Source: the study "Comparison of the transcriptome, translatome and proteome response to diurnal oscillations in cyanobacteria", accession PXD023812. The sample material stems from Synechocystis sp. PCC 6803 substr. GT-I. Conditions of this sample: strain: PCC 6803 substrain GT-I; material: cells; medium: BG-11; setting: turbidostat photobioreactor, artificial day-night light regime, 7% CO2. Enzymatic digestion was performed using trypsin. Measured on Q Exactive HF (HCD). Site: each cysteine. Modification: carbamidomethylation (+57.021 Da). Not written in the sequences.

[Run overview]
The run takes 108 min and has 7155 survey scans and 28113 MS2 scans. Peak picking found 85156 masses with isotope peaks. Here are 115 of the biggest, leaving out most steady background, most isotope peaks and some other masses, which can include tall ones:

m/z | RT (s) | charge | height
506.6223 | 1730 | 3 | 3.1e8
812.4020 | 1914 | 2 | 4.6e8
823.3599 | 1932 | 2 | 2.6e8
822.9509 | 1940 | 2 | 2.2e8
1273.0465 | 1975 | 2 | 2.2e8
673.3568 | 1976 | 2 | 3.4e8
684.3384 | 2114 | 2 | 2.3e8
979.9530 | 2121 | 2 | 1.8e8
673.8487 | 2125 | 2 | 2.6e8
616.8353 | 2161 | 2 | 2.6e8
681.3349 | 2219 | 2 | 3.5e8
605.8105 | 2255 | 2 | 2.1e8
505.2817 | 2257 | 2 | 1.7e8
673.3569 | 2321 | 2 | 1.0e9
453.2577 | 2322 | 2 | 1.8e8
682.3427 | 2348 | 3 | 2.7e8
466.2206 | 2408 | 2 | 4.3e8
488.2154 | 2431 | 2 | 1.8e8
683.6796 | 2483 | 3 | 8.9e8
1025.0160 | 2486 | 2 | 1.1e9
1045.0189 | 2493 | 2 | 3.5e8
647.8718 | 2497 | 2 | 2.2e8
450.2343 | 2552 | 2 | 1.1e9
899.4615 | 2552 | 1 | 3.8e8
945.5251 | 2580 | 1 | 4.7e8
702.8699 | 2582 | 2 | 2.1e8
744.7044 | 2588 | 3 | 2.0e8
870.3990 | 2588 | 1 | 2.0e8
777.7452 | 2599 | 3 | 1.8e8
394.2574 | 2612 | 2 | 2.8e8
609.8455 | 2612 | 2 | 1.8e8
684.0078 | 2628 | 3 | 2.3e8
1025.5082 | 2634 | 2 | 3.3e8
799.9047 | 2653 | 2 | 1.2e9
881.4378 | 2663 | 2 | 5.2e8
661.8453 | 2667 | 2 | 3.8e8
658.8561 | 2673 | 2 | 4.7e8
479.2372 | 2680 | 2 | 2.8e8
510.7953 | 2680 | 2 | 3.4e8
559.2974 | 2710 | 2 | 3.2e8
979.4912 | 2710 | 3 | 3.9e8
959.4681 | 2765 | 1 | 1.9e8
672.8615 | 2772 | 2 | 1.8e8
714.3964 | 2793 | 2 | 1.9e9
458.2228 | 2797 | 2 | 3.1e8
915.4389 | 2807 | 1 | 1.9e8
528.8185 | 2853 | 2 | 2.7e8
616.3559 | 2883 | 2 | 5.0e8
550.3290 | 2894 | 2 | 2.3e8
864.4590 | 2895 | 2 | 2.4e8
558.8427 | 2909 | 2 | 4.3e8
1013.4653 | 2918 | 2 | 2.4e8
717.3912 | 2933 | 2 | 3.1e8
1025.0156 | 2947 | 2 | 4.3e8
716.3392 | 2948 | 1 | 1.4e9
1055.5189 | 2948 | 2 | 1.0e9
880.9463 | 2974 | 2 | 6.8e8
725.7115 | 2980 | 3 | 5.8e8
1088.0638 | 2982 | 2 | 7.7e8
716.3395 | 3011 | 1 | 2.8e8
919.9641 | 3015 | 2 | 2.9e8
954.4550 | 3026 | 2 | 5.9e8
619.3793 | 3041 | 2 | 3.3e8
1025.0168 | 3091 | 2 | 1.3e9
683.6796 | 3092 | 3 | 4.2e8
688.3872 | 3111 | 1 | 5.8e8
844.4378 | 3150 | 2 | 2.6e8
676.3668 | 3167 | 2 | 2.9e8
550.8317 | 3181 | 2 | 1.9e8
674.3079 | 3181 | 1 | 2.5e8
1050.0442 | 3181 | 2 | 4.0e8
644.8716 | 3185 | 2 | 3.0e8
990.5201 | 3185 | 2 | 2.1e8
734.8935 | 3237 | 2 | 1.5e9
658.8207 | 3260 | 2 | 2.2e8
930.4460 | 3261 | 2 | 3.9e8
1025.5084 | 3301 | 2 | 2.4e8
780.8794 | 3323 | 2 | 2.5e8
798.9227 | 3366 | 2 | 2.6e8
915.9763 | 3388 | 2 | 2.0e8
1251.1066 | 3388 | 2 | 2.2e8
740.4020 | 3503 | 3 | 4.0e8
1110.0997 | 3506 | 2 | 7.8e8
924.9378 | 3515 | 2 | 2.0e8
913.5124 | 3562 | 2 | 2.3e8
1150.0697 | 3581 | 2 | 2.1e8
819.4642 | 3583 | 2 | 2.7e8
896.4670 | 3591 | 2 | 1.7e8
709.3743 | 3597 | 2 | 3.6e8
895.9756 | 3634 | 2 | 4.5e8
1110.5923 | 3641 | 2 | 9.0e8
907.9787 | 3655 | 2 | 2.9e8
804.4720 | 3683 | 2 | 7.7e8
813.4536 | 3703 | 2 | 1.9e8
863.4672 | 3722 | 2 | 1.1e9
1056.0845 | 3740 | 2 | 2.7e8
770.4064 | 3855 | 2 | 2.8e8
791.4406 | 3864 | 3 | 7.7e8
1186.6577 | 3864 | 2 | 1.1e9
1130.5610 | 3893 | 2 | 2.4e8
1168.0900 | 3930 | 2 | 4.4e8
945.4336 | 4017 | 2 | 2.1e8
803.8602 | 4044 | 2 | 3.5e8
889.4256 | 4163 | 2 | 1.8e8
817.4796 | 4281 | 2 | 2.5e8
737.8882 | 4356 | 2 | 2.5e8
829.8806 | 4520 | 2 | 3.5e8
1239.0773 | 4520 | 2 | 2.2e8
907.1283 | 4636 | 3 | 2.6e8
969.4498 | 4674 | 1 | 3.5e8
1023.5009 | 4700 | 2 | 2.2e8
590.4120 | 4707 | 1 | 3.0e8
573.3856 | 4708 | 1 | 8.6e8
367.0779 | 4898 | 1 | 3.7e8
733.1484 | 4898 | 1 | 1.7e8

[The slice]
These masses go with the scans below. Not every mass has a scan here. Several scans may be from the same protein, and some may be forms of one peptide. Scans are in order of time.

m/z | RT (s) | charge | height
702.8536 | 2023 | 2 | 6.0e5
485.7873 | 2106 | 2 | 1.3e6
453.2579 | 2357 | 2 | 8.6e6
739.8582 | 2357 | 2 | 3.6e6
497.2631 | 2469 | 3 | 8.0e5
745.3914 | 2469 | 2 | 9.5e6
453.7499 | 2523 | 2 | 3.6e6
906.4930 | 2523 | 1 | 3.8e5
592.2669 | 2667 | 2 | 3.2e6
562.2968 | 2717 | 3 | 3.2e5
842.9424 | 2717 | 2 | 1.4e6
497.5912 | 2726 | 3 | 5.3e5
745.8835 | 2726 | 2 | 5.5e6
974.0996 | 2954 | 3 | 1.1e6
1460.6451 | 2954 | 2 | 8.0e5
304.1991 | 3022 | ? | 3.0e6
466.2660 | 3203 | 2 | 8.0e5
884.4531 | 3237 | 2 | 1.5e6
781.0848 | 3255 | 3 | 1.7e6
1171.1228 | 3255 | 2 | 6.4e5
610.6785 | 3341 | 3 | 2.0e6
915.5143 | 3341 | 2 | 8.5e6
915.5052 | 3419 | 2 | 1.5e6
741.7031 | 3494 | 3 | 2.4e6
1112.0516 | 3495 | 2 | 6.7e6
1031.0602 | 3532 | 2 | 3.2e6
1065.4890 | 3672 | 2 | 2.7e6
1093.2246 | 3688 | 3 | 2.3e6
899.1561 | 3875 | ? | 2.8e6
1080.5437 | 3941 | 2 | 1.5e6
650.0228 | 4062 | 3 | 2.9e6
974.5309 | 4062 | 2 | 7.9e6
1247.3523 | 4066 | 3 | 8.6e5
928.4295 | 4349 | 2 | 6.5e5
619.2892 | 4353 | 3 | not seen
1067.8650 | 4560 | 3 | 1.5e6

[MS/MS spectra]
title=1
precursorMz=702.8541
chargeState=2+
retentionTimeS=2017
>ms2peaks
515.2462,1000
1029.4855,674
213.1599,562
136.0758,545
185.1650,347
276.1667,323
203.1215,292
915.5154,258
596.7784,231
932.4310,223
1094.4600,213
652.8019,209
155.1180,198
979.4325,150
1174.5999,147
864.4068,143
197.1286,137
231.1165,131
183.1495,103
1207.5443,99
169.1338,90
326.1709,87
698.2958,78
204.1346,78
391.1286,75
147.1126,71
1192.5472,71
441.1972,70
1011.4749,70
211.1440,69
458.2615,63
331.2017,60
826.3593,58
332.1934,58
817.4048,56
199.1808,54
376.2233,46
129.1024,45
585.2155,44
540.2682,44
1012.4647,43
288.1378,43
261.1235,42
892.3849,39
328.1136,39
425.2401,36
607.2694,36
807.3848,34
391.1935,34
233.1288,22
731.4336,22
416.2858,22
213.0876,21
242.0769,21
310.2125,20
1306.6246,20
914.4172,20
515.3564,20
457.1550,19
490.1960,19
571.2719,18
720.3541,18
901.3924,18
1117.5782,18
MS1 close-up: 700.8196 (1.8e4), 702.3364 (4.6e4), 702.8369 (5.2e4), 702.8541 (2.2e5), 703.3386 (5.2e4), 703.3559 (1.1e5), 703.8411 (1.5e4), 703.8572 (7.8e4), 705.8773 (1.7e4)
Assignment: VMGSDPSTDVAVVK (highly likely)
From: Putative serine protease HtrA (htrA, P73354)
Assigned peaks: 203.1215 = a2 | 915.5154 = y9 | 1174.5999 = y12 | 231.1165 = b2 | 147.1126 = y1 | 458.2615 = y9²⁺ | 129.1024 = y1-H2O | 288.1378 = b3 | 731.4336 = y7 | 416.2858 = y4 | 515.3564 = y5 | 490.1960 = b5 | 1117.5782 = y11

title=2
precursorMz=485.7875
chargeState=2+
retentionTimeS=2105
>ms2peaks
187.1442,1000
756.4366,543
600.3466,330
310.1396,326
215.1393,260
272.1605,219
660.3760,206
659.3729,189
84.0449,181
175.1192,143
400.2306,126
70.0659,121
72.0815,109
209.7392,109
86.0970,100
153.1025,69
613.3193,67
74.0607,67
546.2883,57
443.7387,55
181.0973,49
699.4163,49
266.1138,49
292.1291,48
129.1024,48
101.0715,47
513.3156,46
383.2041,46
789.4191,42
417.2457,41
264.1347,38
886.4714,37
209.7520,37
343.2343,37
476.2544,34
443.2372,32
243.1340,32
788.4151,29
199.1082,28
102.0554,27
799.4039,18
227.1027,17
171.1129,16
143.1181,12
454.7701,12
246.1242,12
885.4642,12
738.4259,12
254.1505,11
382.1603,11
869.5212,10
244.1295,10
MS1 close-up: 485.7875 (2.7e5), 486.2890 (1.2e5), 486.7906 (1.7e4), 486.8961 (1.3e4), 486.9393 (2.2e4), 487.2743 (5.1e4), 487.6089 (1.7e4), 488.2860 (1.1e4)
Assignment: TLGVSLPQR (almost certain)
From: Probable cytosol aminopeptidase (pepA, P73971)
Assigned peaks: 187.1442 = a2 | 756.4366 = y7 | 600.3466 = y5 | 215.1393 = b2 | 272.1605 = b3 | 84.0449 = Imm-Q-NH3 | 175.1192 = y1 | 400.2306 = y3 | 70.0659 = Imm-P | 72.0815 = Imm-V | 86.0970 = Imm-L/I | 74.0607 = a1 | 699.4163 = y6 | 101.0715 = Imm-Q | 513.3156 = y4 | 383.2041 = y3-NH3 | 171.1129 = internal LG | 143.1181 = internal LG-CO | 738.4259 = y7-H2O | 254.1505 = b3-H2O | 869.5212 = y8 | 244.1295 = internal GVS

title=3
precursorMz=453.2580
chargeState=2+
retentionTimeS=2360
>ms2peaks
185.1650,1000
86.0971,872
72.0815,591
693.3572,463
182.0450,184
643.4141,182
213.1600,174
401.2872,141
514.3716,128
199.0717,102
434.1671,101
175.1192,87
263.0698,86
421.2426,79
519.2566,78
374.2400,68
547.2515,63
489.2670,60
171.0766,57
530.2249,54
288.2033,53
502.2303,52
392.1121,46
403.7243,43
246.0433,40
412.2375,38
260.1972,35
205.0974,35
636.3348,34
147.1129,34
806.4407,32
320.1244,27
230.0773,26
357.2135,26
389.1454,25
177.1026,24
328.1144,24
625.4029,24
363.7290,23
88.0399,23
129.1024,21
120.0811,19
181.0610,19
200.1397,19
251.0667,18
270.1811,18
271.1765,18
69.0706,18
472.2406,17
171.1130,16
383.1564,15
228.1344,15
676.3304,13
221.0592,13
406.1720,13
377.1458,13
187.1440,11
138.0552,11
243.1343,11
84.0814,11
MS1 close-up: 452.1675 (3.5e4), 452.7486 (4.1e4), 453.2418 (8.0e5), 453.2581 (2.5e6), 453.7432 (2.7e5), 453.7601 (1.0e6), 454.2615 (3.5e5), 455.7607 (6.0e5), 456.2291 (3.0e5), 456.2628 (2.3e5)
Assignment: VIGFDNIK (almost certain)
From: Ribulose bisphosphate carboxylase small subunit (cbbS, P54206)
Assigned peaks: 185.1650 = a2 | 86.0971 = Imm-L/I | 72.0815 = Imm-V | 693.3572 = y6 | 213.1600 = b2 | 434.1671 = internal GFDN | 374.2400 = y3 | 489.2670 = y4 | 403.7243 = y7²⁺ | 260.1972 = y2 | 205.0974 = internal GF | 636.3348 = y5 | 147.1129 = y1 | 806.4407 = y7 | 320.1244 = internal GFD | 230.0773 = internal DN | 357.2135 = y3-NH3 | 177.1026 = internal GF-CO | 88.0399 = Imm-D | 129.1024 = y1-H2O | 120.0811 = Imm-F | 200.1397 = internal NI-CO | 270.1811 = b3 | 472.2406 = y4-NH3 | 171.1130 = internal IG | 228.1344 = internal NI | 676.3304 = y6-NH3 | 377.1458 = internal FDN | 84.0814 = Imm-K-NH3

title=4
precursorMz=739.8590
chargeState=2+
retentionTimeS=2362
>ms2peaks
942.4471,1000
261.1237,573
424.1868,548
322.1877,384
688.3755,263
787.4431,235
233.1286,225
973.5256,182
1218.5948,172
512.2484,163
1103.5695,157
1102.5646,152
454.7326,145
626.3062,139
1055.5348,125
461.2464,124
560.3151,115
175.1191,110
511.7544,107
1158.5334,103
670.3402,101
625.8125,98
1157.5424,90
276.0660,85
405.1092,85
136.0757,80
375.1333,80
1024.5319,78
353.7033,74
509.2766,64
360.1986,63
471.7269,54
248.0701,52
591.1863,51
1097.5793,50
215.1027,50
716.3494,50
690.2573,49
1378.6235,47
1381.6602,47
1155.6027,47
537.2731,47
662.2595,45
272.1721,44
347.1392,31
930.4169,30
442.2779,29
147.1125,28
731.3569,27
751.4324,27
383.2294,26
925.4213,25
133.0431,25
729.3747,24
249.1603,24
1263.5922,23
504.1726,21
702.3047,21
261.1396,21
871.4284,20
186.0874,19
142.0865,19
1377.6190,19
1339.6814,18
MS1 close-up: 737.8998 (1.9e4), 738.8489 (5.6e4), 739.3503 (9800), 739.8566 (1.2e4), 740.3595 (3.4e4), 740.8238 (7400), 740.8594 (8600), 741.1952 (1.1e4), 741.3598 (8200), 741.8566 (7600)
Assignment: PYYIPENCPIGR (almost certain)
From: Fructose-1,6-bisphosphatase class 1 (fbp, P74324)
Assigned peaks: 942.4471 = y8 | 261.1237 = b2 | 424.1868 = b3 | 233.1286 = a2 | 1218.5948 = y10 | 1055.5348 = y9 | 175.1191 = y1 | 136.0757 = Imm-Y | 509.2766 = a4 | 471.7269 = y8²⁺ | 716.3494 = y6 | 1381.6602 = y11 | 537.2731 = b4 | 442.2779 = y4 | 925.4213 = y8-NH3 | 133.0431 = Imm-C(cam)

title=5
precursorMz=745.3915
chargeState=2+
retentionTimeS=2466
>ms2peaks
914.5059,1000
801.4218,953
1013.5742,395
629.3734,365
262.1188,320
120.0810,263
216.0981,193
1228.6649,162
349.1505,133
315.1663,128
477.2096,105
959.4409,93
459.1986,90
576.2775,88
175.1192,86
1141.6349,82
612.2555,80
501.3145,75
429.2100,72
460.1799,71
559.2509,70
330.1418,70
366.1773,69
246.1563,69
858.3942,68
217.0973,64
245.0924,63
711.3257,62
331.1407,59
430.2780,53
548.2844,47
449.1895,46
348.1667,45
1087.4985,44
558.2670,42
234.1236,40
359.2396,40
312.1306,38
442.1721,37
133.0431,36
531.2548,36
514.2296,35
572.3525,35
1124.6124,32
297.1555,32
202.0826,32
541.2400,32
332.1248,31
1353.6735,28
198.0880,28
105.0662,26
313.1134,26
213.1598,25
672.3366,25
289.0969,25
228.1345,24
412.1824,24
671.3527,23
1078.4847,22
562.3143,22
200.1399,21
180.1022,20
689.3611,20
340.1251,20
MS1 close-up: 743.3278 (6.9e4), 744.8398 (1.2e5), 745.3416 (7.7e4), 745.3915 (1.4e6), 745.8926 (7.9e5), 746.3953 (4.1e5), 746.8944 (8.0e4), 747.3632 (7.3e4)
Assignment: FNSQVLGDGAAAIAR (almost certain)
From: Probable cytosol aminopeptidase (pepA, P73971)
Assigned peaks: 914.5059 = y10 | 801.4218 = y9 | 1013.5742 = y11 | 629.3734 = y7 | 262.1188 = b2 | 120.0810 = Imm-F | 216.0981 = internal SQ | 1228.6649 = y13 | 349.1505 = b3 | 315.1663 = internal SQV | 477.2096 = b4 | 459.1986 = b4-H2O | 576.2775 = b5 | 175.1192 = y1 | 1141.6349 = y12 | 501.3145 = y5 | 429.2100 = internal NSQV | 460.1799 = b4-NH3 | 559.2509 = b5-NH3 | 330.1418 = internal NSQ | 246.1563 = y2 | 245.0924 = b2-NH3 | 331.1407 = b3-H2O | 430.2780 = y4 | 548.2844 = a5 | 558.2670 = b5-H2O | 234.1236 = a2 | 359.2396 = y3 | 312.1306 = internal NSQ-H2O | 572.3525 = y6 | 1124.6124 = y12-NH3 | 297.1555 = internal SQV-H2O | 202.0826 = internal NS | 332.1248 = b3-NH3 | 198.0880 = internal SQ-H2O | 213.1598 = internal VL | 672.3366 = b6-NH3 | 228.1345 = internal QV | 671.3527 = b6-H2O | 562.3143 = y12-H2O²⁺ | 200.1399 = internal QV-CO | 689.3611 = b6

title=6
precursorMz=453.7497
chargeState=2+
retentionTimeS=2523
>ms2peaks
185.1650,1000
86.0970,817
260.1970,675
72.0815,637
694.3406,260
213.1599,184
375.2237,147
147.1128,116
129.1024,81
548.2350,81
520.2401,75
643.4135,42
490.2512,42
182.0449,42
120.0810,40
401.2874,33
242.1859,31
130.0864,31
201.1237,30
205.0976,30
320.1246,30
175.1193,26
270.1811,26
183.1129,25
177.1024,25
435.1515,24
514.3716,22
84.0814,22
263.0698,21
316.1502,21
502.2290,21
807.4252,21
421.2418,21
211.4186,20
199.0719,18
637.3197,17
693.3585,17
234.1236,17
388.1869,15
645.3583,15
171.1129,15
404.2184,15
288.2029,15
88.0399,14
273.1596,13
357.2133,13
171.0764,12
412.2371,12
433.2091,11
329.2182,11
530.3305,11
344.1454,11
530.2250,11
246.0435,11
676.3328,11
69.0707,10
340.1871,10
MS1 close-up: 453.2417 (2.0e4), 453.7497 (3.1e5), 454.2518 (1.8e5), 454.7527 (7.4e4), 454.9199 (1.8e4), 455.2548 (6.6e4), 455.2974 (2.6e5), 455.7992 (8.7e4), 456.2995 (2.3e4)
Against scan 3, this peptide measures about 0.98 Da heavier. Recurring here: that scan's b2, b3, y1 and y2. Moved by the same mass: that scan's y3 to 375.2237, y4 to 490.2512, y5 to 637.3197, y6 to 694.3406, y7 to 807.4252.
Assignment: VIGFDN(deam)IK (almost certain)
From: Ribulose bisphosphate carboxylase small subunit (cbbS, P54206)
Assigned peaks: 185.1650 = a2 | 86.0970 = Imm-L/I | 260.1970 = y2 | 72.0815 = Imm-V | 694.3406 = y6 | 213.1599 = b2 | 375.2237 = y3 | 147.1128 = y1 | 129.1024 = y1-H2O | 490.2512 = y4 | 120.0810 = Imm-F | 242.1859 = a3 | 130.0864 = y1-NH3 | 205.0976 = internal GF | 320.1246 = internal GFD | 270.1811 = b3 | 177.1024 = internal GF-CO | 435.1515 = internal GFDN(deam) | 84.0814 = Imm-K-NH3 | 807.4252 = y7 | 637.3197 = y5 | 171.1129 = internal IG | 404.2184 = y7²⁺ | 88.0399 = Imm-D | 357.2133 = y3-H2O | 433.2091 = internal IGFD | 344.1454 = internal DN(deam)I | 676.3328 = y6-H2O

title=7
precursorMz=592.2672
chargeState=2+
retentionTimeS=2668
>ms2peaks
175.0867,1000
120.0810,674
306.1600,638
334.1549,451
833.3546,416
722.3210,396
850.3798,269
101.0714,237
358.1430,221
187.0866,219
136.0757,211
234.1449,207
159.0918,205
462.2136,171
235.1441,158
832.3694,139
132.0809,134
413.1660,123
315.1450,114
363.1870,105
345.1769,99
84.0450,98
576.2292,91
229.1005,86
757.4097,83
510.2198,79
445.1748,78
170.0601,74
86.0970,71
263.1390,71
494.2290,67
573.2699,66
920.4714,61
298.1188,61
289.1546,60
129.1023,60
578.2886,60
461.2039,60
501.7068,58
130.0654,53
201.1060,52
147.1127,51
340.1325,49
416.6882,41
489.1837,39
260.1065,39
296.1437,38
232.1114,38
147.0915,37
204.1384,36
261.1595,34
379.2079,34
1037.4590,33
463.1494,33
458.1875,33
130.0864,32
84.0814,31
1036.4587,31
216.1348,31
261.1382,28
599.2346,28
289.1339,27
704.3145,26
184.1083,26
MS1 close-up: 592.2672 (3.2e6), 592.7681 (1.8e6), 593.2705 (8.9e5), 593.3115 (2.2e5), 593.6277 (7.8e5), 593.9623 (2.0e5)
Assignment: FWQMPMESK (almost certain)
From: Probable cytosol aminopeptidase (pepA, P73971)
Assigned peaks: 120.0810 = Imm-F | 306.1600 = a2 | 334.1549 = b2 | 833.3546 = y7-NH3 | 722.3210 = y6 | 850.3798 = y7 | 101.0714 = Imm-Q | 358.1430 = internal PME | 234.1449 = y2 | 159.0918 = Imm-W | 462.2136 = b3 | 832.3694 = y7-H2O | 315.1450 = internal WQ | 363.1870 = y3 | 345.1769 = y3-H2O | 84.0450 = Imm-E-H2O | 576.2292 = b4-NH3 | 229.1005 = internal MP | 510.2198 = y8-NH3²⁺ | 445.1748 = internal PMES | 494.2290 = y4 | 573.2699 = y5-H2O | 129.1023 = y1-H2O | 201.1060 = internal MP-CO | 147.1127 = y1 | 340.1325 = internal PME-H2O | 416.6882 = y7-H2O²⁺ | 489.1837 = internal MPME | 260.1065 = internal QM | 296.1437 = y5²⁺ | 232.1114 = internal QM-CO | 1037.4590 = y8 M+1 | 130.0864 = y1-NH3 | 84.0814 = Imm-K-NH3 | 1036.4587 = y8 | 216.1348 = y2-H2O | 704.3145 = y6-H2O

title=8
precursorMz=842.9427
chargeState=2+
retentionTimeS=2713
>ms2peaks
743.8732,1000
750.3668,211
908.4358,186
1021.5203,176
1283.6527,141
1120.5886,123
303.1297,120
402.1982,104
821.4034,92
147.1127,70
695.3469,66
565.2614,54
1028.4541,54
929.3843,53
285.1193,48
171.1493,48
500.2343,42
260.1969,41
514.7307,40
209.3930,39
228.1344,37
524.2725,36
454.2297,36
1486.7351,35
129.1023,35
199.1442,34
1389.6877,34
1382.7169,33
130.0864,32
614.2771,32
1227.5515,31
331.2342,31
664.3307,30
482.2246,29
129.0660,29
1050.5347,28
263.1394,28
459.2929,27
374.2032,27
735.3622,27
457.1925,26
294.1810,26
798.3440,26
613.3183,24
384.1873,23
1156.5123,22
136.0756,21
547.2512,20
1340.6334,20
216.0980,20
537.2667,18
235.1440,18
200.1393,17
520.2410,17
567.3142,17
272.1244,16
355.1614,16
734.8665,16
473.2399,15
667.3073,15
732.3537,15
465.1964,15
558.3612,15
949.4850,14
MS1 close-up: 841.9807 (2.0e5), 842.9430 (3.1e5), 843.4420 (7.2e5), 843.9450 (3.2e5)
Assignment: VVPPNQTEMMVQALK (almost certain)
From: Slr0825 protein (slr0825, Q55413)
Assigned peaks: 743.8732 = y13²⁺ | 147.1127 = y1 | 695.3469 = y12²⁺ | 171.1493 = a2 | 260.1969 = y2 | 228.1344 = internal VQ | 1486.7351 = y13 | 129.1023 = y1-H2O | 199.1442 = b2 | 1389.6877 = y12 | 130.0864 = y1-NH3 | 331.2342 = y3 | 1050.5347 = y9 | 459.2929 = y4 | 735.3622 = y13-NH3²⁺ | 294.1810 = internal VPP | 200.1393 = internal VQ-CO | 734.8665 = y13-H2O²⁺ | 667.3073 = internal PPNQTE | 558.3612 = y5 | 949.4850 = y8

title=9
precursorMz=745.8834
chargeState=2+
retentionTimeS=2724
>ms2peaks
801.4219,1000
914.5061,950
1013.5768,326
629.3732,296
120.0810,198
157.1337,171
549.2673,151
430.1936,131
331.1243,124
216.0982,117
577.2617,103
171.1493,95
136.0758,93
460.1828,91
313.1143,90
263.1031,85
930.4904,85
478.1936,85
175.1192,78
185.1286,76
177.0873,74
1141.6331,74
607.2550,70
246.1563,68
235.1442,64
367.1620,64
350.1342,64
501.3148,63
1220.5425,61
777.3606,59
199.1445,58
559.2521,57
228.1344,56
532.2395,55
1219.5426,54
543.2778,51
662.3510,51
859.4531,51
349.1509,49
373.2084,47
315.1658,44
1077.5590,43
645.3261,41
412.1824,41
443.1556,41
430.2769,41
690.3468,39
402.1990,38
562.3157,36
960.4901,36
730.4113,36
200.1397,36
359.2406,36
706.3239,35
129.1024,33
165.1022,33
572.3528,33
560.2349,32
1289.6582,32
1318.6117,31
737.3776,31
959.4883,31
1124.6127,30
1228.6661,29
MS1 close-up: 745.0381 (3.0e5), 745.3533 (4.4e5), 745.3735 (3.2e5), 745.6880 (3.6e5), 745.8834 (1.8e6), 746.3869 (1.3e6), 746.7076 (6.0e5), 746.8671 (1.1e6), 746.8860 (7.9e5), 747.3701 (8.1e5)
Relative to scan 5, the neutral mass is about 0.98 Da heavier. Recurring here: that scan's y5, y6, y7, y9, y10, y11, y12 and y13. Moved by the same mass: that scan's b2 to 263.1031, b3 to 350.1342, b4 to 478.1936, b5 to 577.2617, b6 to 690.3468.
Assignment: FN(deam)SQVLGDGAAAIAR (almost certain)
From: Probable cytosol aminopeptidase (pepA, P73971)
Assigned peaks: 801.4219 = y9 | 914.5061 = y10 | 1013.5768 = y11 | 629.3732 = y7 | 120.0810 = Imm-F | 157.1337 = internal AI-CO | 549.2673 = a5 | 430.1936 = internal N(deam)SQV | 331.1243 = internal N(deam)SQ | 216.0982 = internal SQ | 577.2617 = b5 | 460.1828 = b4-H2O | 313.1143 = internal N(deam)SQ-H2O | 263.1031 = b2 | 478.1936 = b4 | 175.1192 = y1 | 185.1286 = internal AI | 1141.6331 = y12 | 246.1563 = y2 | 350.1342 = b3 | 501.3148 = y5 | 559.2521 = b5-H2O | 228.1344 = internal QV | 662.3510 = a6 | 315.1658 = internal SQV | 430.2769 = y4 | 690.3468 = b6 | 562.3157 = y12-H2O²⁺ | 200.1397 = internal QV-CO | 359.2406 = y3 | 572.3528 = y6 | 560.2349 = b5-NH3 | 737.3776 = prec-NH3²⁺ | 1124.6127 = y12-NH3 | 1228.6661 = y13

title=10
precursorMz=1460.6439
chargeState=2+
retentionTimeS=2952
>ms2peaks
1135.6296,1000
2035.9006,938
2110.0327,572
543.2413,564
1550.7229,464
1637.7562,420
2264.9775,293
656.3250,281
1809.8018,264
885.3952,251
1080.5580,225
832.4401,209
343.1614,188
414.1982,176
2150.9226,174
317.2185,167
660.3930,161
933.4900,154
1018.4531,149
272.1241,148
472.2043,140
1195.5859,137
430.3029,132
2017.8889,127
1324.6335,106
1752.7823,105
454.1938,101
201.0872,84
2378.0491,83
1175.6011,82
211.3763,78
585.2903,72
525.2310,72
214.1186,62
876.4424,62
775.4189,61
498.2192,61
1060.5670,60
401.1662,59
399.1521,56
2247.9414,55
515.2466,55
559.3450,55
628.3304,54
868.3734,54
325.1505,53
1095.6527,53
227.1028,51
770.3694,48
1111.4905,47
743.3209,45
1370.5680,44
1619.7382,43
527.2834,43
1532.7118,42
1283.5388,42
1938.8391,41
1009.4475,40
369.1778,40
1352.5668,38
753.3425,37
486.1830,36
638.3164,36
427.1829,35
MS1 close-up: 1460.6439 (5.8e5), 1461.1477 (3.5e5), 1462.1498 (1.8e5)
Assignment: AAAEAEINDPEGDSPEEDFTGDTELGLK (almost certain)
From: Sll0602 protein (sll0602, Q55726)
Assigned peaks: 2035.9006 = y19 | 543.2413 = b6 | 1550.7229 = y14 | 1637.7562 = y15 | 2264.9775 = y21 | 656.3250 = b7 | 1809.8018 = y17 | 885.3952 = b9 | 1080.5580 = y10 | 832.4401 = y8 | 343.1614 = b4 | 414.1982 = b5 | 2150.9226 = y20 | 317.2185 = y3 | 660.3930 = y6 | 933.4900 = y9 | 1018.4531 = y19²⁺ | 272.1241 = internal AAE | 472.2043 = internal EIND | 1195.5859 = y11 | 430.3029 = y4 | 2017.8889 = y19-H2O | 1324.6335 = y12 | 1752.7823 = y16 | 201.0872 = internal AE | 2378.0491 = y22 | 525.2310 = b6-H2O | 214.1186 = b3 | 775.4189 = y7 | 401.1662 = internal AEAE | 399.1521 = internal DPEG | 2247.9414 = y21-NH3 | 515.2466 = a6 | 559.3450 = y5 | 628.3304 = a7 | 868.3734 = b9-NH3 | 325.1505 = b4-H2O | 227.1028 = internal PE | 770.3694 = b8 | 1111.4905 = b11 | 1370.5680 = b14 | 1619.7382 = y15-H2O | 1532.7118 = y14-H2O | 1283.5388 = b13 | 1938.8391 = y18 | 1009.4475 = y19-H2O²⁺ | 1352.5668 = b14-H2O | 753.3425 = b8-NH3 | 486.1830 = internal PEGDS | 638.3164 = b7-H2O

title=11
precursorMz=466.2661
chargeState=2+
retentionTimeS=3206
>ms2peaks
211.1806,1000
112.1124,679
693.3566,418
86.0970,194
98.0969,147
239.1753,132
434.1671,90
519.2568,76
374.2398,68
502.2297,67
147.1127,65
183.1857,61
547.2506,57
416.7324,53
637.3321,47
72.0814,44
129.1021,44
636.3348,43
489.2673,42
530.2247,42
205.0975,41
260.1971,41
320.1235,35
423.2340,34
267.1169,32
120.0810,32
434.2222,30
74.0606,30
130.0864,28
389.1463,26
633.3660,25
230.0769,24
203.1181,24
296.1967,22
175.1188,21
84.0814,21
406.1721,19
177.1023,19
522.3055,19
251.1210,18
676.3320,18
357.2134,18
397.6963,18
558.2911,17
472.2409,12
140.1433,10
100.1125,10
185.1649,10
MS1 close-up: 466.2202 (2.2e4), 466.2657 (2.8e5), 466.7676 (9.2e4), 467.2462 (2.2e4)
Against scan 3, this peptide measures about 26.02 Da heavier. Shared peaks include scan 3's y1, y2, y3, y4, y5 and y6. Shifted by that mass: scan 3's b2 to 239.1753, b3 to 296.1967.
Assignment: (+26)-VIGFDNIK (more likely than not)
From: Ribulose bisphosphate carboxylase small subunit (cbbS, P54206), if the peptide is right
Assigned peaks: 211.1806 = a2 | 693.3566 = y6 | 86.0970 = Imm-L/I | 98.0969 = a1 | 239.1753 = b2 | 434.1671 = internal GFDN | 374.2398 = y3 | 147.1127 = y1 | 72.0814 = Imm-V | 129.1021 = y1-H2O | 636.3348 = y5 | 489.2673 = y4 | 205.0975 = internal GF | 260.1971 = y2 | 320.1235 = internal GFD | 120.0810 = Imm-F | 130.0864 = y1-NH3 | 230.0769 = internal DN | 296.1967 = b3 | 84.0814 = Imm-K-NH3 | 177.1023 = internal GF-CO | 676.3320 = y6-NH3 | 357.2134 = y3-NH3 | 558.2911 = b5 | 472.2409 = y4-NH3

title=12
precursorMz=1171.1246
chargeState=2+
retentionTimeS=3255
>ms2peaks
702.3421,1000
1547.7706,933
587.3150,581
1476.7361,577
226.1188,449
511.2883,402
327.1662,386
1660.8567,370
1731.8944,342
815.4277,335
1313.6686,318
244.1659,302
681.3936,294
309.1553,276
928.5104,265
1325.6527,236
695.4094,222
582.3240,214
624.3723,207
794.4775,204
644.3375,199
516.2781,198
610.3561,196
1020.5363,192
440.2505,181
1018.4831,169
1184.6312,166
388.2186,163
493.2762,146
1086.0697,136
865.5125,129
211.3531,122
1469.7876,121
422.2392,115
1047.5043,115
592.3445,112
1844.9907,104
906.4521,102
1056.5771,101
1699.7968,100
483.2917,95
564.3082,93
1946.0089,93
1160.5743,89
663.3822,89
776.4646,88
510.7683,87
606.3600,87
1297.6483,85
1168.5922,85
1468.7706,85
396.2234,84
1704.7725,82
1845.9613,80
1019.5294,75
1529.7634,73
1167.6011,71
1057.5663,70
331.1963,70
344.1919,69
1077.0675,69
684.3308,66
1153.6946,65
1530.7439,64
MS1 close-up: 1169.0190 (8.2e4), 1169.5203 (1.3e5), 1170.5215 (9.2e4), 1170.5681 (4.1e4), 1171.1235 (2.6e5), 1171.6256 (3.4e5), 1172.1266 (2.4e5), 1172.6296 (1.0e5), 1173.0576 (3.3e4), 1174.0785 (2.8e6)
Assignment: VAPQTLAIAYEQQLIN(deam)AQGSPK (almost certain)
From: Slr2070 protein (slr2070, P73370)
Assigned peaks: 702.3421 = y7 | 1547.7706 = y14 | 587.3150 = y6 | 1476.7361 = y13 | 226.1188 = internal PQ | 511.2883 = internal PQTLA | 327.1662 = internal PQT | 1660.8567 = y15 | 1731.8944 = y16 | 815.4277 = y8 | 1313.6686 = y12 | 244.1659 = y2 | 681.3936 = b7 | 309.1553 = internal PQT-H2O | 928.5104 = y9 | 624.3723 = internal PQTLAI | 794.4775 = b8 | 516.2781 = y5 | 610.3561 = b6 | 440.2505 = internal PQTL | 1184.6312 = y11 | 388.2186 = y4 | 1086.0697 = y20²⁺ | 865.5125 = b9 | 592.3445 = b6-H2O | 1844.9907 = y17 | 1056.5771 = y10 | 483.2917 = internal QQLI | 1946.0089 = y18 | 663.3822 = b7-H2O | 776.4646 = b8-H2O | 396.2234 = b4 | 1529.7634 = y14-H2O | 1167.6011 = y11-NH3 | 331.1963 = y3 | 1077.0675 = y20-H2O²⁺ | 684.3308 = y7-H2O | 1530.7439 = y14-NH3

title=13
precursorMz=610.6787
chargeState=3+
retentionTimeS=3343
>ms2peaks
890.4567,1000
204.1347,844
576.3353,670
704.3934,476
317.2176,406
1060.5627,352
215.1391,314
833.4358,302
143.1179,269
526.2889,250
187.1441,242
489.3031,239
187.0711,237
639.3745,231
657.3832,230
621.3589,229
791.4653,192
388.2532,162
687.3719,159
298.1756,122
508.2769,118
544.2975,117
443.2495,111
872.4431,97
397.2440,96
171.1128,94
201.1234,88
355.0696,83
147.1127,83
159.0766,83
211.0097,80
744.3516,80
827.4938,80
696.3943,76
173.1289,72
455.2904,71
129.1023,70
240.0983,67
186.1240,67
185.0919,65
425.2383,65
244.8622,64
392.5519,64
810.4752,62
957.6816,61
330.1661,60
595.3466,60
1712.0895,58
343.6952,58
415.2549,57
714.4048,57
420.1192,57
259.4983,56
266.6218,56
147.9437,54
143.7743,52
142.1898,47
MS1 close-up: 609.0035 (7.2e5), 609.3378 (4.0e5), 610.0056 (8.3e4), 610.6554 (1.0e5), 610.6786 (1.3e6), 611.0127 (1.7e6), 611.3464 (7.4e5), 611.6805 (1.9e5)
Assignment: LTTVELLGLGEQSTAIGK (almost certain)
From: Probable cytosol aminopeptidase (pepA, P73971)
Assigned peaks: 890.4567 = y9 | 204.1347 = y2 | 576.3353 = y6 | 704.3934 = y7 | 317.2176 = y3 | 1060.5627 = y11 | 215.1391 = b2 | 833.4358 = y8 | 143.1179 = internal LG-CO | 526.2889 = b5-H2O | 187.1441 = a2 | 489.3031 = y5 | 187.0711 = internal GE | 639.3745 = b6-H2O | 657.3832 = b6 | 388.2532 = y4 | 687.3719 = y7-NH3 | 298.1756 = b3-H2O | 544.2975 = b5 | 443.2495 = internal TVEL | 872.4431 = y9-H2O | 397.2440 = b4-H2O | 171.1128 = internal LG | 201.1234 = internal TV | 147.1127 = y1 | 159.0766 = internal GE-CO | 827.4938 = b8 | 173.1289 = internal TV-CO | 129.1023 = y1-H2O | 186.1240 = y2-H2O | 330.1661 = internal TVE | 343.6952 = y7-H2O²⁺ | 415.2549 = b4

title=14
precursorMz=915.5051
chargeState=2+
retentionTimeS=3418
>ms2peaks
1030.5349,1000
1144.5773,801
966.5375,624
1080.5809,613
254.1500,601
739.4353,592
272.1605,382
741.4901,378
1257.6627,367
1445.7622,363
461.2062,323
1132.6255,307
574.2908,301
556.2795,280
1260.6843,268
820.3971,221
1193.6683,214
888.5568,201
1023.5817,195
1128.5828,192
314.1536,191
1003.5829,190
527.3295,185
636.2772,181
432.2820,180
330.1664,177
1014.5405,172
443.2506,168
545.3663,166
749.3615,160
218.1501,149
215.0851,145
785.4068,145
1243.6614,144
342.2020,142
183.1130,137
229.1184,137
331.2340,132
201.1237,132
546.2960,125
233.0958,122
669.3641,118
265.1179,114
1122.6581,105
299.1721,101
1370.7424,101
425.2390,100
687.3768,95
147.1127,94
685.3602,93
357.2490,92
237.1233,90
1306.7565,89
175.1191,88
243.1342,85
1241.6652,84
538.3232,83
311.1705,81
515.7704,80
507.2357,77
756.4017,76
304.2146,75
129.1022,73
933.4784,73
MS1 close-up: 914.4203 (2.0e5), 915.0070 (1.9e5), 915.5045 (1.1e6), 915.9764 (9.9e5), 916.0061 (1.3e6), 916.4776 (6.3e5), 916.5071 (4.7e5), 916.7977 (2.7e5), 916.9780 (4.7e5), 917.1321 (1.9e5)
Assignment: LSALGQQEDFPVLTLAK (almost certain)
From: Slr0386 protein (slr0386, Q55601)
Assigned peaks: 254.1500 = b3-H2O | 272.1605 = b3 | 741.4901 = y7 | 1445.7622 = y13 | 1132.6255 = y10 | 1260.6843 = y11 | 888.5568 = y8 | 1003.5829 = y9 | 432.2820 = y4 | 545.3663 = y5 | 218.1501 = y2 | 1243.6614 = y11-NH3 | 183.1130 = b2-H2O | 331.2340 = y3 | 201.1237 = b2 | 299.1721 = internal LGQ | 1370.7424 = y12-H2O | 147.1127 = y1 | 129.1022 = y1-H2O
Probable second peptide in the scan: MTVELINPIAIEQGM(ox)R/2 at m/z 915.98, with 175.1191 = y1 | 233.0958 = b2 | 461.2062 = b4 | 507.2357 = y4 | 574.2908 = b5 | 636.2772 = y5 | 687.3768 = b6 | 749.3615 = y6 | 820.3971 = y7 | 933.4784 = y8 | 1030.5349 = y9 | 1144.5773 = y10 | 1257.6627 = y11

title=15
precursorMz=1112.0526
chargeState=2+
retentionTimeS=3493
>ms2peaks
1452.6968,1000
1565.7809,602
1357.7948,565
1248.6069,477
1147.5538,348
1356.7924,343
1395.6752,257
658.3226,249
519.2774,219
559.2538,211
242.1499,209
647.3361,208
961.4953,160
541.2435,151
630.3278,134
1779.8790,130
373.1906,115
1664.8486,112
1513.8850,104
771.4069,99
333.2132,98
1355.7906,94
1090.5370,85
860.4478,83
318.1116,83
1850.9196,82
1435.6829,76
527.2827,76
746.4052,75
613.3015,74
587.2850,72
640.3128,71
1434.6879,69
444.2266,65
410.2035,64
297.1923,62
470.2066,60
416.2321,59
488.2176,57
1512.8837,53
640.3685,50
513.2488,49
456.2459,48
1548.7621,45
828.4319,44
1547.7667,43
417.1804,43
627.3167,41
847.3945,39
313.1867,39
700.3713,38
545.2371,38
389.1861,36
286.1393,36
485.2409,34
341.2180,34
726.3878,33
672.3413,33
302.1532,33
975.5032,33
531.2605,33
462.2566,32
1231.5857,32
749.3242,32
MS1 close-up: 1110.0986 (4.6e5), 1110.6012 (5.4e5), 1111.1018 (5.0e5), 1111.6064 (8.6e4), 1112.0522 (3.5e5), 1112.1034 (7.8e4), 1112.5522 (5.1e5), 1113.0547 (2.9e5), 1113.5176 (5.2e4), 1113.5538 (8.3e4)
Assignment: AGLMADVLGFTGETNVQGESVK (almost certain)
From: Fructose-1,6-bisphosphatase class 1 (fbp, P74324)
Assigned peaks: 1452.6968 = y14 | 1565.7809 = y15 | 1248.6069 = y12 | 1147.5538 = y11 | 1395.6752 = y13 | 658.3226 = b7 | 519.2774 = y5 | 559.2538 = b6 | 242.1499 = b3 | 647.3361 = y6 | 961.4953 = y9 | 541.2435 = b6-H2O | 630.3278 = a7 | 1779.8790 = y17 | 373.1906 = b4 | 1664.8486 = y16 | 771.4069 = b8 | 333.2132 = y3 | 1090.5370 = y10 | 860.4478 = y8 | 318.1116 = internal MAD | 1850.9196 = y18 | 1435.6829 = y14-NH3 | 746.4052 = y7 | 640.3128 = b7-H2O | 1434.6879 = y14-H2O | 444.2266 = b5 | 416.2321 = a5 | 1548.7621 = y15-NH3 | 828.4319 = b9 | 1547.7667 = y15-H2O | 417.1804 = internal MADV | 286.1393 = internal ADV | 302.1532 = internal GLM | 975.5032 = b10 | 531.2605 = a6 | 462.2566 = y4 | 1231.5857 = y12-NH3

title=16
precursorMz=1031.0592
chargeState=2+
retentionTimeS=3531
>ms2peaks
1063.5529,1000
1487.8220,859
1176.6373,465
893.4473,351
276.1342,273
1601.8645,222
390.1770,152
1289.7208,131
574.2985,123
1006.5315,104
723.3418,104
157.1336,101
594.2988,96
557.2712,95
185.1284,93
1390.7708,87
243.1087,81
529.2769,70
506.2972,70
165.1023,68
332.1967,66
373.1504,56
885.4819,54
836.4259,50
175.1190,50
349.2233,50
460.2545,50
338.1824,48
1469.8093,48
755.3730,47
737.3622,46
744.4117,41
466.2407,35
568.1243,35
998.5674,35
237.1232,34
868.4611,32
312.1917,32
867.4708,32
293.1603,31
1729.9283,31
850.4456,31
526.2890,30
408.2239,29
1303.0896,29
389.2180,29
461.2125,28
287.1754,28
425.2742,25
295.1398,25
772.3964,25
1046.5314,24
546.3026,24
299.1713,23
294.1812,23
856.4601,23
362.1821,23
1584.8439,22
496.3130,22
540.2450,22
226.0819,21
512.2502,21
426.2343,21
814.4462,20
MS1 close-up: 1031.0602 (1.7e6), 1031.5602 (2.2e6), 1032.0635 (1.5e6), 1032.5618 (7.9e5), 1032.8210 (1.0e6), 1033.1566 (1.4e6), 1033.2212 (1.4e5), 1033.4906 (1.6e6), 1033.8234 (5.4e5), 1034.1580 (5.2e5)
Assignment: AIFQNPTLIGLGIEQQYR (almost certain)
From: Slr2070 protein (slr2070, P73370)
Assigned peaks: 1063.5529 = y9 | 1487.8220 = y13 | 1176.6373 = y10 | 893.4473 = y7 | 276.1342 = internal FQ | 1601.8645 = y14 | 390.1770 = internal FQN | 1289.7208 = y11 | 574.2985 = b5 | 1006.5315 = y8 | 723.3418 = y5 | 157.1336 = a2 | 594.2988 = y4 | 557.2712 = b5-NH3 | 185.1284 = b2 | 1390.7708 = y12 | 243.1087 = internal QN | 332.1967 = b3 | 885.4819 = b8 | 836.4259 = y6 | 175.1190 = y1 | 460.2545 = b4 | 338.1824 = y2 | 1469.8093 = y13-H2O | 755.3730 = b7-NH3 | 744.4117 = y13²⁺ | 466.2407 = y3 | 998.5674 = b9 | 868.4611 = b8-NH3 | 312.1917 = internal PTL | 867.4708 = b8-H2O | 1729.9283 = y15 | 389.2180 = internal IFQ | 425.2742 = internal PTLI | 772.3964 = b7 | 1046.5314 = y9-NH3 | 546.3026 = a5 | 294.1812 = internal PTL-H2O | 856.4601 = y15-H2O²⁺ | 1584.8439 = y14-NH3 | 426.2343 = internal NPTL

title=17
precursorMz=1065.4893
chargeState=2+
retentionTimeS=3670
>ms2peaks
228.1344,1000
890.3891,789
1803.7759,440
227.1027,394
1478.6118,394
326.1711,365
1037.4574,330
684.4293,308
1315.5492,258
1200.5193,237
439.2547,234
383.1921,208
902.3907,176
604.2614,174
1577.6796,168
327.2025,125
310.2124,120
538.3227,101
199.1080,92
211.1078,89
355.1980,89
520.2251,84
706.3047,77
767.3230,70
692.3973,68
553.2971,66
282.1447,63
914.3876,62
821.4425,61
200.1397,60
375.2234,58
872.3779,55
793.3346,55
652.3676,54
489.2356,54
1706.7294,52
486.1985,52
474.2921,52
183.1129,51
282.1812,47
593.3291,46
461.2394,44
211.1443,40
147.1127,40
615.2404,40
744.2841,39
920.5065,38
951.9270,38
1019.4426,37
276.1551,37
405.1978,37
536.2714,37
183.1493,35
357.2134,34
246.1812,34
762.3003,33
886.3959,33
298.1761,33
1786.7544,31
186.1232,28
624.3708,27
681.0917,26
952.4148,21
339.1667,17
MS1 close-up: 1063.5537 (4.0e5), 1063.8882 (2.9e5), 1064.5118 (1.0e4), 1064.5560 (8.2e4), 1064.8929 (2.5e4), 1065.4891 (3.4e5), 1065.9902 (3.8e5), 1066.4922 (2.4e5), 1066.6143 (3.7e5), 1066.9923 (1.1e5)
Assignment: LNVPEVYDYFPSWDEEK (almost certain)
From: Sll0602 protein (sll0602, Q55726)
Assigned peaks: 228.1344 = b2 | 890.3891 = y7 | 1803.7759 = y14 | 227.1027 = internal PE | 1478.6118 = y11 | 326.1711 = internal VPE | 1037.4574 = y8 | 1315.5492 = y10 | 1200.5193 = y9 | 902.3907 = y14²⁺ | 604.2614 = internal PEVYD | 1577.6796 = y12 | 327.2025 = b3 | 199.1080 = internal PE-CO | 211.1078 = b2-NH3 | 520.2251 = y4 | 706.3047 = y5 | 767.3230 = internal PEVYDY | 553.2971 = b5 | 200.1397 = a2 | 872.3779 = y7-H2O | 793.3346 = y6 | 652.3676 = b6 | 489.2356 = internal PEVY | 1706.7294 = y13 | 486.1985 = internal PSWD | 147.1127 = y1 | 615.2404 = internal PSWDE | 744.2841 = internal PSWDEE | 951.9270 = y15²⁺ | 1019.4426 = y8-H2O | 276.1551 = y2 | 405.1978 = y3 | 536.2714 = b5-NH3 | 1786.7544 = y14-NH3 | 624.3708 = a6

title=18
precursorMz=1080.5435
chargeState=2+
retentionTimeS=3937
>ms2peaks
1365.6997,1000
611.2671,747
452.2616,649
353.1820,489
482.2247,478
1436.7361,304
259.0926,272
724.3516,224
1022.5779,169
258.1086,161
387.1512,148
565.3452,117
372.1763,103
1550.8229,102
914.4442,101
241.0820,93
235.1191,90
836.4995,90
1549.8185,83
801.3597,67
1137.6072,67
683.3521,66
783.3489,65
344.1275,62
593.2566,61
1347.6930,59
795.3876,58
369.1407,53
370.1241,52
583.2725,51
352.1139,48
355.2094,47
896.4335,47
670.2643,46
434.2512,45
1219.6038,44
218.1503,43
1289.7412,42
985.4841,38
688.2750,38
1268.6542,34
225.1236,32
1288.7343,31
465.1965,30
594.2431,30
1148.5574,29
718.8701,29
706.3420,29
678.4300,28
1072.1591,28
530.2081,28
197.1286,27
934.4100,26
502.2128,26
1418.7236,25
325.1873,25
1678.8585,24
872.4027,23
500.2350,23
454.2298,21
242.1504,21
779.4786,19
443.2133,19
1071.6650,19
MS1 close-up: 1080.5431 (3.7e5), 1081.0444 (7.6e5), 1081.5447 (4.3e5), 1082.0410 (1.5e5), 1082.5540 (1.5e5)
Assignment: (pyro)-QLQEELAPMDWGTIIPHAK (almost certain)
From: Ssr3000 protein (ssr3000, P72801)
Assigned peaks: 1365.6997 = y12 | 611.2671 = b5 | 452.2616 = y4 | 353.1820 = b3 | 482.2247 = b4 | 1436.7361 = y13 | 259.0926 = internal EE | 724.3516 = b6 | 1022.5779 = y9 | 258.1086 = internal QE | 387.1512 = internal QEE | 565.3452 = y5 | 372.1763 = internal EEL | 1550.8229 = y14 M+1 | 241.0820 = internal EE-H2O | 235.1191 = internal PH | 836.4995 = y8 | 1549.8185 = y14 | 1137.6072 = y10 | 683.3521 = y12²⁺ | 344.1275 = internal PMD | 593.2566 = b5-H2O | 1347.6930 = y12-H2O | 795.3876 = b7 | 369.1407 = internal QEE-H2O | 583.2725 = a5 | 355.2094 = y3 | 434.2512 = y4-H2O | 218.1503 = y2 | 688.2750 = internal PMDWGT | 1268.6542 = y11 | 225.1236 = b2 | 465.1965 = b4-NH3 | 594.2431 = b5-NH3 | 718.8701 = y13²⁺ | 706.3420 = b6-H2O | 678.4300 = y6 | 530.2081 = internal PMDW | 197.1286 = a2 | 1418.7236 = y13-H2O | 325.1873 = a3 | 1678.8585 = y15 | 500.2350 = internal LQEE | 454.2298 = a4 | 242.1504 = internal LQ | 779.4786 = y7 | 443.2133 = internal EELA

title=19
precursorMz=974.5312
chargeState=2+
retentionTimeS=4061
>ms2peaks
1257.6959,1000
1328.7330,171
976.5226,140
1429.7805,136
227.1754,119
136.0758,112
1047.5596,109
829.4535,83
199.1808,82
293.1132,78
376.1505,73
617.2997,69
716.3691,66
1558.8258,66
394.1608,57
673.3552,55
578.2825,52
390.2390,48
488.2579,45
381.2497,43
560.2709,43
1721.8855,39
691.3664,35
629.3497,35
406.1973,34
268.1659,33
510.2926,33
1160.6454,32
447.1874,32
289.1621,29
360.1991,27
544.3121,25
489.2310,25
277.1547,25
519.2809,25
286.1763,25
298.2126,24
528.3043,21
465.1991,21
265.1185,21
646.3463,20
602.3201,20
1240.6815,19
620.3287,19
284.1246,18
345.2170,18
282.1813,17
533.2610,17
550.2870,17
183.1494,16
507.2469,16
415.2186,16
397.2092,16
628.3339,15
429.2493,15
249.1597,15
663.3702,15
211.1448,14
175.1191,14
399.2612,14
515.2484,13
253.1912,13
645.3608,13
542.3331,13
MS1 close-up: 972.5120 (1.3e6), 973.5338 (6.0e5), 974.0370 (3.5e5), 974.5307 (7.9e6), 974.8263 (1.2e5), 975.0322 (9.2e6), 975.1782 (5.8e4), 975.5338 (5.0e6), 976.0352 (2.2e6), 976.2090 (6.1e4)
Assignment: LLYETAPLAFLVEQAGGR (almost certain)
From: Fructose-1,6-bisphosphatase class 1 (fbp, P74324)
Assigned peaks: 1257.6959 = y12 | 1328.7330 = y13 | 976.5226 = y9 | 1429.7805 = y14 | 227.1754 = b2 | 136.0758 = Imm-Y | 1047.5596 = y10 | 829.4535 = y8 | 199.1808 = a2 | 293.1132 = internal YE | 376.1505 = internal YET-H2O | 617.2997 = y6 | 716.3691 = y7 | 1558.8258 = y15 | 394.1608 = internal YET | 673.3552 = b6-H2O | 390.2390 = b3 | 488.2579 = y5 | 1721.8855 = y16 | 691.3664 = b6 | 629.3497 = y12²⁺ | 406.1973 = internal LYE | 1160.6454 = y11 | 289.1621 = y3 | 360.1991 = y4 | 277.1547 = internal LY | 519.2809 = b4 | 465.1991 = internal YETA | 265.1185 = internal YE-CO | 602.3201 = b5-H2O | 620.3287 = b5 | 282.1813 = internal APL | 183.1494 = internal PL-CO | 507.2469 = internal LYET | 429.2493 = internal PLAF | 249.1597 = internal LY-CO | 663.3702 = a6 | 211.1448 = internal PL | 175.1191 = y1 | 542.3331 = internal PLAFL

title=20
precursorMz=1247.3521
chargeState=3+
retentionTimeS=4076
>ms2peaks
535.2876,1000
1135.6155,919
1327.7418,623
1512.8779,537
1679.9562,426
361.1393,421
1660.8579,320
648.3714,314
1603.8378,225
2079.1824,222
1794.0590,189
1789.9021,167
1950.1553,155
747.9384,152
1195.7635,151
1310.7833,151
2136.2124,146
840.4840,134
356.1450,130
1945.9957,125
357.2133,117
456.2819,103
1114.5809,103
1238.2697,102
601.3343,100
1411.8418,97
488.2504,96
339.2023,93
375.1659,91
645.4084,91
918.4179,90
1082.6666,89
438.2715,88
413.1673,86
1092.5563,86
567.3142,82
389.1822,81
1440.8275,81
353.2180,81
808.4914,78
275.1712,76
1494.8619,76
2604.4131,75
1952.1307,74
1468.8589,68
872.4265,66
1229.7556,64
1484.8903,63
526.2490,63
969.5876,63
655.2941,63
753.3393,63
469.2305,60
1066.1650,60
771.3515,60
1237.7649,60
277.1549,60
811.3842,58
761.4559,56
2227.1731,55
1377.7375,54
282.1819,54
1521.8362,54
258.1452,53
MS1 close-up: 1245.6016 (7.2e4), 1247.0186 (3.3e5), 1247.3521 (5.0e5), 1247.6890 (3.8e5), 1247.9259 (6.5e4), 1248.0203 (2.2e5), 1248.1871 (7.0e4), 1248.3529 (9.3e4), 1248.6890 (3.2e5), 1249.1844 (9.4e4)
Assignment: YLLVRPQVLLDTTPALGVEGPEEIPNYILPYQK selected as M+1 (almost certain)
From: Sll0602 protein (sll0602, Q55726)
Assigned peaks: 535.2876 = y4 | 1135.6155 = y9 | 1512.8779 = b13 | 1660.8579 = y14 | 648.3714 = y5 | 1603.8378 = y13 | 2079.1824 = b19 | 1794.0590 = b16 | 1789.9021 = y15 | 1950.1553 = b18 | 747.9384 = b13-H2O²⁺ | 1195.7635 = b10 | 1310.7833 = b11 | 2136.2124 = b20 | 356.1450 = internal PEE | 1945.9957 = y17 | 601.3343 = internal PNYIL | 1411.8418 = b12 | 488.2504 = internal IPNY | 339.2023 = internal PALG | 375.1659 = internal PNY | 645.4084 = b5 | 1082.6666 = b9 | 438.2715 = internal PQVL | 413.1673 = internal EGPE | 567.3142 = internal PALGVE | 389.1822 = internal PYQ | 275.1712 = y2 | 1494.8619 = b13-H2O | 2604.4131 = b24 | 1484.8903 = a13 | 969.5876 = b8 | 469.2305 = internal PEEI | 277.1549 = b2 | 761.4559 = y6 | 2227.1731 = y20 | 1377.7375 = y11 | 282.1819 = internal PAL | 258.1452 = y2-NH3

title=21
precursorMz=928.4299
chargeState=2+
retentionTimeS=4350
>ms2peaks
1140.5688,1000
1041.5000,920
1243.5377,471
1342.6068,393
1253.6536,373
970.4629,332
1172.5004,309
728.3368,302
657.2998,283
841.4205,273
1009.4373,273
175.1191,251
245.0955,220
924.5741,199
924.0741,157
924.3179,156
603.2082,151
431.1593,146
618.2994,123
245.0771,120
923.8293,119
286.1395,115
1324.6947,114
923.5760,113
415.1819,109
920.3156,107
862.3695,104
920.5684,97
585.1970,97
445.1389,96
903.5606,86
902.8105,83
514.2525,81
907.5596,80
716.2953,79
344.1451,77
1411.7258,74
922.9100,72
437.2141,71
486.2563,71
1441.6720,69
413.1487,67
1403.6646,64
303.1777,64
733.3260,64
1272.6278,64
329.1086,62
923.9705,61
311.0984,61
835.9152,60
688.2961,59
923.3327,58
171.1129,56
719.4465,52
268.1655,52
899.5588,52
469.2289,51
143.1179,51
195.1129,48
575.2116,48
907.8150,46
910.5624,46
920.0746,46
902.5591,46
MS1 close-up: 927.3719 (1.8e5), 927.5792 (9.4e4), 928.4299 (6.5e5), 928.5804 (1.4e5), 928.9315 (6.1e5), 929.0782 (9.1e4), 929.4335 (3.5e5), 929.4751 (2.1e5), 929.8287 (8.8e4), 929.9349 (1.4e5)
Assignment: GLDEVVAYFEDWEGAR (almost certain)
From: DNA ligase (ligA, P72588)
Assigned peaks: 1243.5377 = y10 | 1342.6068 = y11 | 1172.5004 = y9 | 1009.4373 = y8 | 175.1191 = y1 | 431.1593 = internal EDW | 618.2994 = y5 | 286.1395 = b3 | 415.1819 = b4 | 862.3695 = y7 | 514.2525 = b5 | 716.2953 = y6-NH3 | 344.1451 = internal DEV | 486.2563 = a5 | 1441.6720 = y12 | 413.1487 = internal EDW-H2O | 303.1777 = y3 | 733.3260 = y6 | 171.1129 = b2 | 143.1179 = a2

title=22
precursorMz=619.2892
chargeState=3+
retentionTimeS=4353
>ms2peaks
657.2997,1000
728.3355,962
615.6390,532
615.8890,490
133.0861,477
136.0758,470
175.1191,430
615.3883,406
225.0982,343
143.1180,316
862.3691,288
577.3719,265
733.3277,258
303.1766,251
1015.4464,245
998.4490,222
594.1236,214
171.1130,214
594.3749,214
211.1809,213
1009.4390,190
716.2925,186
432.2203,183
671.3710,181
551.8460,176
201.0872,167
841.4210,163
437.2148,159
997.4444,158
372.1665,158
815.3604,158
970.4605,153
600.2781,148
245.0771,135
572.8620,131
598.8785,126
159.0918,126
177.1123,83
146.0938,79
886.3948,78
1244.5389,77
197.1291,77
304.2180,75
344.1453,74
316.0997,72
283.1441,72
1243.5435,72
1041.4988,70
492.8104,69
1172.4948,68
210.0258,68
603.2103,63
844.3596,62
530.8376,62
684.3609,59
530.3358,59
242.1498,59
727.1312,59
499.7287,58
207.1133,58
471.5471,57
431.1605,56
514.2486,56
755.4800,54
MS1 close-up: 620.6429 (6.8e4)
Same neutral mass as scan 21, in a different charge state and at about the same time. The peaks in common include that scan's b5, y1, y3, y6, y7, y8, y9 and y10.
Assignment: GLDEVVAYFEDWEGAR (almost certain)
From: DNA ligase (ligA, P72588)
Assigned peaks: 136.0758 = Imm-Y | 175.1191 = y1 | 143.1180 = a2 | 862.3691 = y7 | 733.3277 = y6 | 303.1766 = y3 | 171.1130 = b2 | 1009.4390 = y8 | 432.2203 = y4 | 600.2781 = y15³⁺ | 159.0918 = Imm-W | 1244.5389 = y10 M+1 | 344.1453 = internal DEV | 1243.5435 = y10 | 1172.4948 = y9 | 844.3596 = y7-H2O | 684.3609 = b7 | 514.2486 = b5

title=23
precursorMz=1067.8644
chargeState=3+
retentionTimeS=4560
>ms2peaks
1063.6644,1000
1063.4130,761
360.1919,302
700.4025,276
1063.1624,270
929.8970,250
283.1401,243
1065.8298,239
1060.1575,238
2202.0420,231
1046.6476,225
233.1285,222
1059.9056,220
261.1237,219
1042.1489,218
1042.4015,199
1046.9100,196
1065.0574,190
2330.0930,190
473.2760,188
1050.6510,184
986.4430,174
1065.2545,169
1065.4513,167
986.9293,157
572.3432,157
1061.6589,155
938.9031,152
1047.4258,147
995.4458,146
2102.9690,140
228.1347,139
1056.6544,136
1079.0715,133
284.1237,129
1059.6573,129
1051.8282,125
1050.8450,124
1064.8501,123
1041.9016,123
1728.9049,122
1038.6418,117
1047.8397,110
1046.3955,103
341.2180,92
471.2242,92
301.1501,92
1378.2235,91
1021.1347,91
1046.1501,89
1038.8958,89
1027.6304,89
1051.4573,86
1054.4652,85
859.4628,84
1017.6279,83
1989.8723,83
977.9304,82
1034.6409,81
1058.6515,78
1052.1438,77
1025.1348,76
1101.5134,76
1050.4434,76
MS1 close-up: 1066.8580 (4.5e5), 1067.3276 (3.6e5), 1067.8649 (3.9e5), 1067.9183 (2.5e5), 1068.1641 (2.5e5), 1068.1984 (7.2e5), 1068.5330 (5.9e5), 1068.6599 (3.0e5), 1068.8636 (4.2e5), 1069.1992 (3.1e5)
Assignment: ELTDWNDDPEREFQTLIVQPYVLVQPG (about even)
From: Ssr3000 protein (ssr3000, P72801), if the peptide is right
Assigned peaks: 929.8970 = b15-H2O²⁺ | 283.1401 = y3-H2O | 2202.0420 = b18 | 2330.0930 = b19 | 986.4430 = b16-H2O²⁺ | 986.9293 = b16-NH3²⁺ | 938.9031 = b15²⁺ | 995.4458 = b16²⁺ | 2102.9690 = b17 | 284.1237 = y3-NH3 | 301.1501 = y3 | 1989.8723 = b16 | 1101.5134 = b18²⁺

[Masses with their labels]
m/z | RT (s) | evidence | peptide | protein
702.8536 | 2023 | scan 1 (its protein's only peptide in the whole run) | VMGSDPSTDVAVVK | htrA (rests on one peptide)
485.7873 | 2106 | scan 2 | TLGVSLPQR | pepA
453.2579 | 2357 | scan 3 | VIGFDNIK | cbbS
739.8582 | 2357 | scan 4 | PYYIPENCPIGR | fbp
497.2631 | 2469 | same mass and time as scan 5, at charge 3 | FNSQVLGDGAAAIAR | pepA
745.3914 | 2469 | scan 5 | FNSQVLGDGAAAIAR | pepA
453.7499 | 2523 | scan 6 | VIGFDN(deam)IK | cbbS
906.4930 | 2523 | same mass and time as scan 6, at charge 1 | VIGFDN(deam)IK | cbbS
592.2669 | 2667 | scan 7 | FWQMPMESK | pepA
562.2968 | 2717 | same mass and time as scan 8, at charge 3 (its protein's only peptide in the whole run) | VVPPNQTEMMVQALK | Slr0825 protein (Q55413) (rests on one peptide)
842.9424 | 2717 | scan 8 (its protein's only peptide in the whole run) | VVPPNQTEMMVQALK | Slr0825 protein (Q55413) (rests on one peptide)
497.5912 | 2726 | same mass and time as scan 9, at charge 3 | FN(deam)SQVLGDGAAAIAR | pepA
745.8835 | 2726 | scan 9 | FN(deam)SQVLGDGAAAIAR | pepA
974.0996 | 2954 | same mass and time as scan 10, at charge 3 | AAAEAEINDPEGDSPEEDFTGDTELGLK | Sll0602 protein (Q55726)
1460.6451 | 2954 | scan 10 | AAAEAEINDPEGDSPEEDFTGDTELGLK | Sll0602 protein (Q55726)
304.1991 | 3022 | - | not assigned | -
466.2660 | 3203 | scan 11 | (+26)-VIGFDNIK (uncertain) | cbbS, if the peptide is right
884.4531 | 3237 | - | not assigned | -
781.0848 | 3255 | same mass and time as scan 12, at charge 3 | VAPQTLAIAYEQQLIN(deam)AQGSPK | Slr2070 protein (P73370)
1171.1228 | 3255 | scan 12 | VAPQTLAIAYEQQLIN(deam)AQGSPK | Slr2070 protein (P73370)
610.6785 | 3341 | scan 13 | LTTVELLGLGEQSTAIGK | pepA
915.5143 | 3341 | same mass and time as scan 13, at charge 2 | LTTVELLGLGEQSTAIGK | pepA
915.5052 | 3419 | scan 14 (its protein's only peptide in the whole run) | LSALGQQEDFPVLTLAK | Slr0386 protein (Q55601) (rests on one peptide)
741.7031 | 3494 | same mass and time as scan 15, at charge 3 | AGLMADVLGFTGETNVQGESVK | fbp
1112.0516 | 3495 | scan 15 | AGLMADVLGFTGETNVQGESVK | fbp
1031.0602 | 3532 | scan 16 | AIFQNPTLIGLGIEQQYR | Slr2070 protein (P73370)
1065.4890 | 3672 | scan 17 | LNVPEVYDYFPSWDEEK | Sll0602 protein (Q55726)
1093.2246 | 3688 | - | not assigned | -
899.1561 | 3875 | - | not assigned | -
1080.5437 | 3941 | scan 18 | (pyro)-QLQEELAPMDWGTIIPHAK | Ssr3000 protein (P72801)
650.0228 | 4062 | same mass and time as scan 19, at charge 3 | LLYETAPLAFLVEQAGGR | fbp
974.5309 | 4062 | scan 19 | LLYETAPLAFLVEQAGGR | fbp
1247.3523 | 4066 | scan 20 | YLLVRPQVLLDTTPALGVEGPEEIPNYILPYQK selected as M+1 | Sll0602 protein (Q55726)
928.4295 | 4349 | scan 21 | GLDEVVAYFEDWEGAR | ligA
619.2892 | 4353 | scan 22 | GLDEVVAYFEDWEGAR | ligA
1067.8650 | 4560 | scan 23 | ELTDWNDDPEREFQTLIVQPYVLVQPG (uncertain) | Ssr3000 protein (P72801), if the peptide is right

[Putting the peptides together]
- Scans 2, 5, 7, 9 and 13: 4 peptides of Probable cytosol aminopeptidase (pepA, P73971). These scans cover residues 85-99, 108-116, 152-169 and 407-415 of its 492 residues.
- Scans 4, 15 and 19: 3 peptides of Fructose-1,6-bisphosphatase class 1 (fbp, P74324). These scans cover residues 59-80, 111-122 and 284-301 of its 347 residues.
- Scans 10, 17 and 20: 3 peptides of Sll0602 protein (sll0602, Q55726). These scans cover residues 54-86, 92-108 and 535-562 of its 691 residues.
- Scans 12 and 16: 2 peptides of Slr2070 protein (slr2070, P73370). These scans cover residues 38-59 and 197-214 of its 284 residues.